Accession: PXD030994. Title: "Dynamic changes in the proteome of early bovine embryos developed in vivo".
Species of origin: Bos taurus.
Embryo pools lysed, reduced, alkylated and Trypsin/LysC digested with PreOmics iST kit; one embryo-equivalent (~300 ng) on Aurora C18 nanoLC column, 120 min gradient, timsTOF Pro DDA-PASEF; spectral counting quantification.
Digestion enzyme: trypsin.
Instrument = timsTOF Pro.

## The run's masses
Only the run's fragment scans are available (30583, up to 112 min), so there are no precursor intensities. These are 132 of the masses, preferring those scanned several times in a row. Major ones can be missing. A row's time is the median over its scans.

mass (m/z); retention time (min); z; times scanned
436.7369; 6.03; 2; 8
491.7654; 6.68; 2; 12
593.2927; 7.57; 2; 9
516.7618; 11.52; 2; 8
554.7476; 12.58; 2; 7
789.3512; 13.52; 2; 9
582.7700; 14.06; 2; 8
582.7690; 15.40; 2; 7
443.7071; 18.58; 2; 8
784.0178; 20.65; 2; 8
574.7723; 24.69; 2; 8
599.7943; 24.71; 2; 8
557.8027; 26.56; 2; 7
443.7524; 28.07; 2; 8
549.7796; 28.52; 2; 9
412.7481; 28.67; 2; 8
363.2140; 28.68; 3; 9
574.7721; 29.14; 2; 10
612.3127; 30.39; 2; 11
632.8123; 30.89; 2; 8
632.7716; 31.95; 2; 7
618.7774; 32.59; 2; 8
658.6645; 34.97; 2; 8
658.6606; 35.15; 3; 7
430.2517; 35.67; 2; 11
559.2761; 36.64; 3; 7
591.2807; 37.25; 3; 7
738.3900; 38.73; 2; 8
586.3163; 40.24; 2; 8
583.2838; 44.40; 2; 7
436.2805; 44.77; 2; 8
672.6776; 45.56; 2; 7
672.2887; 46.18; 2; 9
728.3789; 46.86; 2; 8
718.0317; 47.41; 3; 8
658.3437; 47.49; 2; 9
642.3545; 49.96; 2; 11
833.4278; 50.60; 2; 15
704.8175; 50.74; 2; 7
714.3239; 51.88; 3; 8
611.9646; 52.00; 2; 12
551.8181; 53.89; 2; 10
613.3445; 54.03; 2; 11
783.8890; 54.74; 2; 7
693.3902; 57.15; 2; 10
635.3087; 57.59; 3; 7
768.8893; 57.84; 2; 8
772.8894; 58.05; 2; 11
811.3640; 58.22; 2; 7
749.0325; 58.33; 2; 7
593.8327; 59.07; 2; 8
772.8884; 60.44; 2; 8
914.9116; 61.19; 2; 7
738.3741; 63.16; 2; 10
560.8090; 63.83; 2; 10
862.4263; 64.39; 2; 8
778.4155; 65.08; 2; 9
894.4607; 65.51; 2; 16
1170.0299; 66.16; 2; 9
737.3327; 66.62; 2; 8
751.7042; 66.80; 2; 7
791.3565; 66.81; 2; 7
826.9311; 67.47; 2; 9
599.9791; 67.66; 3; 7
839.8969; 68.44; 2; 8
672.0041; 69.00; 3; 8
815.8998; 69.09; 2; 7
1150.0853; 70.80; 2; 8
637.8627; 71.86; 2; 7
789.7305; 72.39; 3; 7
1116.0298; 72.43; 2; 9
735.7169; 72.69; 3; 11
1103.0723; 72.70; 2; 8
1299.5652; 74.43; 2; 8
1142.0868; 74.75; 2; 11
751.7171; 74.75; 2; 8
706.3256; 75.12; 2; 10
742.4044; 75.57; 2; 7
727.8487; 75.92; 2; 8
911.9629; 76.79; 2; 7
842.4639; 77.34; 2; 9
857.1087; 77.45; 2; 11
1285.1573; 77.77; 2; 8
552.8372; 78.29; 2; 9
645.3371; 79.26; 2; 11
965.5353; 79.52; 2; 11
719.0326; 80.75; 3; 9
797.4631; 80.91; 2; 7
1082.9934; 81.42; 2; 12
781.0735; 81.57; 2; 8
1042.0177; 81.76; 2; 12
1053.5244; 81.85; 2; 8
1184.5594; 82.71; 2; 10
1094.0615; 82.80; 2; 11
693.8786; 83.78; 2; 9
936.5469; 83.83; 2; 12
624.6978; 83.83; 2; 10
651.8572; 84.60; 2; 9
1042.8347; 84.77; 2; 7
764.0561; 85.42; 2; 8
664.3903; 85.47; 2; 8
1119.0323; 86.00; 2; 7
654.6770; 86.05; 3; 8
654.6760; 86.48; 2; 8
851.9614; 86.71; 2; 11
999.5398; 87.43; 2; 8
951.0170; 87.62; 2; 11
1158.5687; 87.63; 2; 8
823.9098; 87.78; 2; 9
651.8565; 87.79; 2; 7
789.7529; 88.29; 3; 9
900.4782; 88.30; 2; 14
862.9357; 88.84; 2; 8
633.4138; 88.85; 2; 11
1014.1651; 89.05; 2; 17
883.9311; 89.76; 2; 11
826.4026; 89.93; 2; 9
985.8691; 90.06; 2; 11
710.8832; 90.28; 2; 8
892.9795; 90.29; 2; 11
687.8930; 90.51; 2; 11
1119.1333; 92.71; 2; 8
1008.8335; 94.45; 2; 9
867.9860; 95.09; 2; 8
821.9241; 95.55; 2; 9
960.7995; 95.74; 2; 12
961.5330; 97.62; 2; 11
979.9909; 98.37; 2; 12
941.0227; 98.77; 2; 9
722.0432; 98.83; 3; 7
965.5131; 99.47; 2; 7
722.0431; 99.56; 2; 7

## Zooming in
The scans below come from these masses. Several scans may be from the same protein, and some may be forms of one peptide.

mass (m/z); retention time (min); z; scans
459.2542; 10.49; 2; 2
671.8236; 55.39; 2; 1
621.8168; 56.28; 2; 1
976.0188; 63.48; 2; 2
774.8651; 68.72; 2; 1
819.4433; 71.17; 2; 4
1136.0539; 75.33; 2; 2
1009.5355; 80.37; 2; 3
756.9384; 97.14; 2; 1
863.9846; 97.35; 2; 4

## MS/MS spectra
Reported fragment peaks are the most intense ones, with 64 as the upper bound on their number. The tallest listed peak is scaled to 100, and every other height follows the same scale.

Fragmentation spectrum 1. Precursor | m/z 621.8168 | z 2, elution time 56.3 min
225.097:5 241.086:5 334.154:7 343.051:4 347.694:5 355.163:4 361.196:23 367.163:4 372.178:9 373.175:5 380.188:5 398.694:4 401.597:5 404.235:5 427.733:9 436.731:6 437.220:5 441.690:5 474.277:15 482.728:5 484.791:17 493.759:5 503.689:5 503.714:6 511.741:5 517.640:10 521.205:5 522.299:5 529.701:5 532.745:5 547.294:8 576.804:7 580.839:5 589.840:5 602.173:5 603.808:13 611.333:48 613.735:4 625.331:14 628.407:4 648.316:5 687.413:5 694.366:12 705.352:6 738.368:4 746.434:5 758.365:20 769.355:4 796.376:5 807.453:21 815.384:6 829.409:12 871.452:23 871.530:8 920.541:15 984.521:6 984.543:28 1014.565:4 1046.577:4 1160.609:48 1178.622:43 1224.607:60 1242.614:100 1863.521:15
Peptide call: EELLM(+15.99)HLWR (99%)
Identified fragments:
| m/z | ion |
|---|---|
| 361.196 | y2 |
| 474.277 | y3 |
| 611.333 | y4 |
| 758.365 | y5 |
| 871.452 | y6 |
| 984.543 | y7 |
| 372.178 | b3 |
| 769.355 | b6 |
| 807.453 | y6-CH4SO |
| 920.541 | y7-CH4SO |
| 241.086 | b2-H2O |
| 705.352 | b6-CH4SO |
| 1242.614 | parent |

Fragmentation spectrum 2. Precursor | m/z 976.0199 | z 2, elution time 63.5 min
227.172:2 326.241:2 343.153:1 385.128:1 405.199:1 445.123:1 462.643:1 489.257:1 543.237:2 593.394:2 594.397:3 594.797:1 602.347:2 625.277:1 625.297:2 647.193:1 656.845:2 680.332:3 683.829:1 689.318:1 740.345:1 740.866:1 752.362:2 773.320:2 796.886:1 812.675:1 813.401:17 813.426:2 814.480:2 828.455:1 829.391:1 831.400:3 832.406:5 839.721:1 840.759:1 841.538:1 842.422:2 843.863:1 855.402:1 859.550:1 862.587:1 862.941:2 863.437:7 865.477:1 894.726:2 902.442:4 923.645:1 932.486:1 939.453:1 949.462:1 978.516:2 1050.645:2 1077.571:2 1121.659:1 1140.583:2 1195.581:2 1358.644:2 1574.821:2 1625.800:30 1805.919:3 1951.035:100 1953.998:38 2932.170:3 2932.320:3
Peptide call: ILVPGIYGHVAPVTEEEK (90%)
Identified fragments:
| m/z | ion |
|---|---|
| 405.199 | y3 |
| 831.400 | y7 |
| 902.442 | y8 |
| 1195.581 | y11 |
| 1358.644 | y12 |
| 1625.800 | y15 |
| 813.401 | y15 2+ |
| 862.941 | y16 2+ |
| 227.172 | b2 |
| 326.241 | b3 |
| 593.394 | b6 |
| 1951.035 | parent |

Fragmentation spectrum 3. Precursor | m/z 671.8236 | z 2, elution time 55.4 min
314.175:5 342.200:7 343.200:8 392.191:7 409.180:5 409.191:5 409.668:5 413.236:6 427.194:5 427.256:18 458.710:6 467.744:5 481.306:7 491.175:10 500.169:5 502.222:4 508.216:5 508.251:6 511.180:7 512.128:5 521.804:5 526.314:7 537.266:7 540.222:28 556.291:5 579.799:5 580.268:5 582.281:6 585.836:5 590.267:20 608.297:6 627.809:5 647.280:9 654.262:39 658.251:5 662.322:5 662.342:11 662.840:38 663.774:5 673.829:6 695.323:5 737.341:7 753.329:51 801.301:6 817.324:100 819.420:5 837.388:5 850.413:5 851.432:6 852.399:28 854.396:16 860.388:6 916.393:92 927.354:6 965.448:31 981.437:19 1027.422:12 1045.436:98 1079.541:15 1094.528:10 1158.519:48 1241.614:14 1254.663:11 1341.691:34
Peptide call: ALLEVYNMM(+15.99)SR (90%) / ALLEVYNM(+15.99)MSR (10%)
The doubt is over which residue is modified.
Identified fragments (first sequence):
| m/z | ion |
|---|---|
| 409.191 | y3 |
| 540.222 | y4 |
| 654.262 | y5 |
| 817.324 | y6 |
| 916.393 | y7 |
| 458.710 | y7 2+ |
| 1045.436 | y8 |
| 1158.519 | y9 |
| 427.256 | b4 |
| 526.314 | b5 |
| 590.267 | y5-CH4SO |
| 753.329 | y6-CH4SO |
| 852.399 | y7-CH4SO |
| 981.437 | y8-CH4SO |
| 1027.422 | y8-H2O |
| 342.200 | int LEV |
| 508.216 | int VYNM |
Probably co-isolated: DM(+15.99)IDLEANFEK, 2+, precursor 670.80. Ions: b4 491.175, y4 537.266, y5 608.297, y6 737.341, y8 965.448

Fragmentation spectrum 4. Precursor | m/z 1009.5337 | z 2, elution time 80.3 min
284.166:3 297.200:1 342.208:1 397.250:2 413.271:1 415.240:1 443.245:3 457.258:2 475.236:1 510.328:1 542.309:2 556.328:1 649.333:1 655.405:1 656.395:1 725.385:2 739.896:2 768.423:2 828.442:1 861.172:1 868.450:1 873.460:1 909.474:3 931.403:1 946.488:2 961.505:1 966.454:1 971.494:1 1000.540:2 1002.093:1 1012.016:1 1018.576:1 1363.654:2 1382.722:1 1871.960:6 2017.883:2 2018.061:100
Peptide call: VTLEVIDTEHLEELLHK (99%)
Identified fragments:
| m/z | ion |
|---|---|
| 284.166 | y2 |
| 397.250 | y3 |
| 510.328 | y4 |
| 768.423 | y6 |
| 1018.576 | y8 |
| 1363.654 | y11 |
| 909.474 | y15 2+ |
| 443.245 | b4 |
| 542.309 | b5 |
| 655.405 | b6 |
| 1000.540 | b9 |
| 1871.960 | b16 |
| 2018.061 | parent |

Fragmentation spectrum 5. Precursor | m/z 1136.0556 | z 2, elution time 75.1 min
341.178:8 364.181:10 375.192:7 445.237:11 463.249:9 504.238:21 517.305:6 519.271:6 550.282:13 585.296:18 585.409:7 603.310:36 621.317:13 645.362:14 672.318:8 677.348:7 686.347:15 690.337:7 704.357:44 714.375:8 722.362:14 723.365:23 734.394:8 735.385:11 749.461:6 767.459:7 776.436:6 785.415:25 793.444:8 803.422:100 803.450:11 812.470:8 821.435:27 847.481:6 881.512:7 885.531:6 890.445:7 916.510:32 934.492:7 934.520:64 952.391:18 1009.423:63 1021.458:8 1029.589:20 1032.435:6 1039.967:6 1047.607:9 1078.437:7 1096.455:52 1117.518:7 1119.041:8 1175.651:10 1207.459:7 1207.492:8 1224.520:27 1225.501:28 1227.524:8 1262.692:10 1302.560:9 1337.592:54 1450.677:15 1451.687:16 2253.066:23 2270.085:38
Peptide call: SIYVSATVILQSGSDM(+15.99)VEAER (99%)
Identified fragments:
| m/z | ion |
|---|---|
| 375.192 | y3 |
| 504.238 | y4 |
| 603.310 | y5 |
| 952.391 | y8 |
| 1009.423 | y9 |
| 1096.455 | y10 |
| 1224.520 | y11 |
| 1337.592 | y12 |
| 1450.677 | y13 |
| 364.181 | b3 |
| 463.249 | b4 |
| 550.282 | b5 |
| 621.317 | b6 |
| 722.362 | b7 |
| 821.435 | b8 |
| 934.520 | b9 |
| 1047.607 | b10 |
| 1175.651 | b11 |
| 1262.692 | b12 |
| 585.296 | y5-H2O |
| 686.347 | y6-CH4SO |
| 1078.437 | y10-H2O |
| 1207.492 | y11-NH3 |
| 445.237 | b4-H2O |
| 704.357 | b7-H2O |
| 803.422 | b8-H2O |
| 916.510 | b9-H2O |
| 1029.589 | b10-H2O |
| 793.444 | a8 |
| 1451.687 | y13 13C |

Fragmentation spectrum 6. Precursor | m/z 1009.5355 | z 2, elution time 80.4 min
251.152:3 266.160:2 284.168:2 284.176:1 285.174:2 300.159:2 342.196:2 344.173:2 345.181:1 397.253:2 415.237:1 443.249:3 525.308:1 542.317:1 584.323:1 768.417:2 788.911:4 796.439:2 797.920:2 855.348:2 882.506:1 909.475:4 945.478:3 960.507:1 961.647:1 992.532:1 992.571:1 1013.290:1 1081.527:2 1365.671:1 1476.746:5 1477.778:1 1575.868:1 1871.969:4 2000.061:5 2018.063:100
Same precursor as scan 4 and at about the same time. Shared peaks include that scan's b4, b5, b16, y3, y6 and y15 2+.
Peptide call: VTLEVIDTEHLEELLHK (90%)
Identified fragments:
| m/z | ion |
|---|---|
| 284.176 | y2 |
| 397.253 | y3 |
| 768.417 | y6 |
| 1476.746 | y12 |
| 1575.868 | y13 |
| 909.475 | y15 2+ |
| 443.249 | b4 |
| 542.317 | b5 |
| 1871.969 | b16 |
| 266.160 | y2-H2O |
| 2018.063 | parent |

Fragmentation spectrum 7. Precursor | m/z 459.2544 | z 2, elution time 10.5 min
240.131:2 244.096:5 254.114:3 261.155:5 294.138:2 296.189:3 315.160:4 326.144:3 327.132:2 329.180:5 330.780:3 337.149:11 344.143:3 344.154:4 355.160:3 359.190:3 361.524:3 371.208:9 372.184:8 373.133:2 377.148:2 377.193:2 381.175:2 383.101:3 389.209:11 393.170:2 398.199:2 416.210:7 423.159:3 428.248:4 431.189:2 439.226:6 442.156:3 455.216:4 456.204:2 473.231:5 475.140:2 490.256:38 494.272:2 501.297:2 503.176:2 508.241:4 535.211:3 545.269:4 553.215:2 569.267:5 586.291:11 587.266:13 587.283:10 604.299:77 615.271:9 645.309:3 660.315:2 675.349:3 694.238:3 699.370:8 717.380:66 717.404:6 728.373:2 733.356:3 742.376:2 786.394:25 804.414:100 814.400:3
Peptide call: LSINTQNK (99%)
Identified fragments:
| m/z | ion |
|---|---|
| 261.155 | y2 |
| 389.209 | y3 |
| 490.256 | y4 |
| 604.299 | y5 |
| 717.380 | y6 |
| 359.190 | y6 2+ |
| 804.414 | y7 |
| 428.248 | b4 |
| 372.184 | y3-NH3 |
| 473.231 | y4-NH3 |
| 586.291 | y5-H2O |
| 587.283 | y5-NH3 |
| 294.138 | y5-NH3 2+ |
| 699.370 | y6-H2O |
| 786.394 | y7-H2O |
| 296.189 | b3-H2O |
| 326.144 | int NTQ-H2O |
| 329.180 | int INT |
| 344.154 | int NTQ |
| 416.210 | int SINT |

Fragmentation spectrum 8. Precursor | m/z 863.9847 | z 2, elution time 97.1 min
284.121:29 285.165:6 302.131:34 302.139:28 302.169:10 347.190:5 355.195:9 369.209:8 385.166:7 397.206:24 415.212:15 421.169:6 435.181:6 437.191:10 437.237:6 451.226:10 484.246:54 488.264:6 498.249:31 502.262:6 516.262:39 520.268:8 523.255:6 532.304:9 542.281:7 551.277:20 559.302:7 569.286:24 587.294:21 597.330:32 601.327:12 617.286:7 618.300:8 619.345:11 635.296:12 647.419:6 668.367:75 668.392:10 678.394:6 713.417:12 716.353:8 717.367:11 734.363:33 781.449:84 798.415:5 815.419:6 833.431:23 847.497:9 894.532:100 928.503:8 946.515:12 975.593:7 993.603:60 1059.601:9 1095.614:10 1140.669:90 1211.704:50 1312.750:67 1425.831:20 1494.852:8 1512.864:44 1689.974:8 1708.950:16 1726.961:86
Peptide call: DVSLTAFVLIALHEAK (99%)
Identified fragments:
| m/z | ion |
|---|---|
| 347.190 | y3 |
| 484.246 | y4 |
| 597.330 | y5 |
| 668.367 | y6 |
| 781.449 | y7 |
| 894.532 | y8 |
| 993.603 | y9 |
| 1140.669 | y10 |
| 1211.704 | y11 |
| 1312.750 | y12 |
| 1425.831 | y13 |
| 713.417 | y13 2+ |
| 1512.864 | y14 |
| 302.131 | b3 |
| 415.212 | b4 |
| 516.262 | b5 |
| 587.294 | b6 |
| 734.363 | b7 |
| 833.431 | b8 |
| 946.515 | b9 |
| 1059.601 | b10 |
| 975.593 | y9-H2O |
| 1494.852 | y14-H2O |
| 284.121 | b3-H2O |
| 397.206 | b4-H2O |
| 498.249 | b5-H2O |
| 569.286 | b6-H2O |
| 716.353 | b7-H2O |
| 815.419 | b8-H2O |
| 928.503 | b9-H2O |
| 488.264 | a5 |
| 559.302 | a6 |
| 1726.961 | parent |
| 302.169 | int SLT |
| 451.226 | int ALHE |

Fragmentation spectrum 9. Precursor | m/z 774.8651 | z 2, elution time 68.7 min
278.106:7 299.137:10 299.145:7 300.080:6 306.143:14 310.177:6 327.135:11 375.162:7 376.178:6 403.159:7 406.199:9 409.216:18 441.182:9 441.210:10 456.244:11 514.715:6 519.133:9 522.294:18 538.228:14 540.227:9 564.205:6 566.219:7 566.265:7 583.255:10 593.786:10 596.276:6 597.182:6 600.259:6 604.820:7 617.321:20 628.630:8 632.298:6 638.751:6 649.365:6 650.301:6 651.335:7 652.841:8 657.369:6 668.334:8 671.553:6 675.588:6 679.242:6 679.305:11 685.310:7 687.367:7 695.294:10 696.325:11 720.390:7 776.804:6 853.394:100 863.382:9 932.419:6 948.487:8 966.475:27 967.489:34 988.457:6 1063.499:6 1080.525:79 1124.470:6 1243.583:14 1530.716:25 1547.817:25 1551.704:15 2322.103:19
Peptide call: AAYYNLSDEISFR (99%)
Identified fragments:
| m/z | ion |
|---|---|
| 409.216 | y3 |
| 522.294 | y4 |
| 651.335 | y5 |
| 853.394 | y7 |
| 966.475 | y8 |
| 1080.525 | y9 |
| 1243.583 | y10 |
| 306.143 | b3 |
| 583.255 | b5 |
| 696.325 | b6 |
| 948.487 | y8-H2O |
| 1063.499 | y9-NH3 |
| 566.219 | b5-NH3 |
| 679.305 | b6-NH3 |
| 668.334 | a6 |

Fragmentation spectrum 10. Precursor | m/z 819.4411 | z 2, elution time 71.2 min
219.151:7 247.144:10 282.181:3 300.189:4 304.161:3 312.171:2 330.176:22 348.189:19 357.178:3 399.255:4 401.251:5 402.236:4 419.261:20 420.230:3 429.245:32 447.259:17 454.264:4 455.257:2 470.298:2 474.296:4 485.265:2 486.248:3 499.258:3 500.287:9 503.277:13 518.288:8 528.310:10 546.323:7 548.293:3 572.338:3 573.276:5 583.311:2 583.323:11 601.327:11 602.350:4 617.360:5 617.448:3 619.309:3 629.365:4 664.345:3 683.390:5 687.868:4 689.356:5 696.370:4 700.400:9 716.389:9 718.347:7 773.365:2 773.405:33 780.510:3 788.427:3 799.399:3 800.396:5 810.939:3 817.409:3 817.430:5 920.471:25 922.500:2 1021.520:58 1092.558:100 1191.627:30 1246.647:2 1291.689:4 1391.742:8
Peptide call: FVTVVATFGNVQVEK (99%)
Identified fragments:
| m/z | ion |
|---|---|
| 503.277 | y4 |
| 602.350 | y5 |
| 716.389 | y6 |
| 773.405 | y7 |
| 920.471 | y8 |
| 1021.520 | y9 |
| 1092.558 | y10 |
| 1191.627 | y11 |
| 1391.742 | y13 |
| 696.370 | y13 2+ |
| 247.144 | b2 |
| 348.189 | b3 |
| 447.259 | b4 |
| 546.323 | b5 |
| 617.360 | b6 |
| 922.500 | b9 |
| 485.265 | y4-H2O |
| 486.248 | y4-NH3 |
| 687.868 | y13-NH3 2+ |
| 330.176 | b3-H2O |
| 429.245 | b4-H2O |
| 528.310 | b5-H2O |
| 700.400 | b7-H2O |
| 1246.647 | b12-NH3 |
| 219.151 | a2 |
| 419.261 | a4 |
| 810.939 | parent-NH3 2+ |
| 282.181 | int VTV-H2O |
| 300.189 | int VTV |
| 399.255 | int VTVV |

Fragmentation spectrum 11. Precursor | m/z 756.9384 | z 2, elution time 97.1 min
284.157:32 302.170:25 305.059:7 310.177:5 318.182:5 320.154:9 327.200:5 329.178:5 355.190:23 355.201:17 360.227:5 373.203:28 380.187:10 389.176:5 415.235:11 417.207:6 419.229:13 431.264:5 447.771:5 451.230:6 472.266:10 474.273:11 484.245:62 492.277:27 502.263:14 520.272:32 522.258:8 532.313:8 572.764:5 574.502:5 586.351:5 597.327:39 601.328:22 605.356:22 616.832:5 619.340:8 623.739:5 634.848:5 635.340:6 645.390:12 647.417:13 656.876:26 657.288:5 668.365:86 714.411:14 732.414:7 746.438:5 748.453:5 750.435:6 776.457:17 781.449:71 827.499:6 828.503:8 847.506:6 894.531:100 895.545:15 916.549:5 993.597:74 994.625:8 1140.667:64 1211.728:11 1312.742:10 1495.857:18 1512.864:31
Against scan 8, this peptide measures about 214.09 Da lighter. Shared peaks include scan 8's y4, y5, y6, y7, y8, y9, y10 and y12. Shifted by that mass: scan 8's b5 to 302.170 (b3 here), b6 to 373.203 (b4 here), b7 to 520.272 (b5 here), b8 to 619.340 (b6 here), b9 to 732.414 (b7 here).
Peptide call: SLTAFVLIALHEAK (99%)
Identified fragments:
| m/z | ion |
|---|---|
| 484.245 | y4 |
| 597.327 | y5 |
| 668.365 | y6 |
| 781.449 | y7 |
| 894.531 | y8 |
| 447.771 | y8 2+ |
| 993.597 | y9 |
| 1140.667 | y10 |
| 1312.742 | y12 |
| 656.876 | y12 2+ |
| 302.170 | b3 |
| 373.203 | b4 |
| 520.272 | b5 |
| 619.340 | b6 |
| 732.414 | b7 |
| 916.549 | b9 |
| 329.178 | y3-H2O |
| 284.157 | b3-H2O |
| 355.201 | b4-H2O |
| 502.263 | b5-H2O |
| 601.328 | b6-H2O |
| 714.411 | b7-H2O |
| 827.499 | b8-H2O |
| 492.277 | a5 |
| 1512.864 | parent |
| 320.154 | int TAF |
| 360.227 | int FVL |
| 380.187 | int LHE |
| 431.264 | int AFVL |

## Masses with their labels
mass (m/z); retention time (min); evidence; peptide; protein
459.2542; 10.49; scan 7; LSINTQNK; C3
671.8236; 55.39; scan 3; ALLEVYNMM(+15.99)SR (site uncertain); CFB
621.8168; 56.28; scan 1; EELLM(+15.99)HLWR; CNDP1
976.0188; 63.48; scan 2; ILVPGIYGHVAPVTEEEK; CNDP1
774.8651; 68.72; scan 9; AAYYNLSDEISFR; CFB
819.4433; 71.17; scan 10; FVTVVATFGNVQVEK; C3
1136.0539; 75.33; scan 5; SIYVSATVILQSGSDM(+15.99)VEAER; C3
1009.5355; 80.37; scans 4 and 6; VTLEVIDTEHLEELLHK; SEMA3A
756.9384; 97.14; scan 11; SLTAFVLIALHEAK; C3
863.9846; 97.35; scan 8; DVSLTAFVLIALHEAK; C3

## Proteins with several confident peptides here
- Scans 1 and 2: 2 peptides of Carnosine dipeptidase 1 (CNDP1, F1MWP9). These scans cover residues 290-307 and 335-343 of its 510 residues.
- Scans 3 and 9: 2 peptides of Complement factor B (CFB, P81187). These scans cover residues 118-130 and 358-368 of its 761 residues.
- Scans 5, 7, 8, 10 and 11: 5 peptides of Complement C3 (C3, Q2UVX4). These scans cover residues 104-118, 322-342, 407-414 and 1139-1154 of its 1661 residues.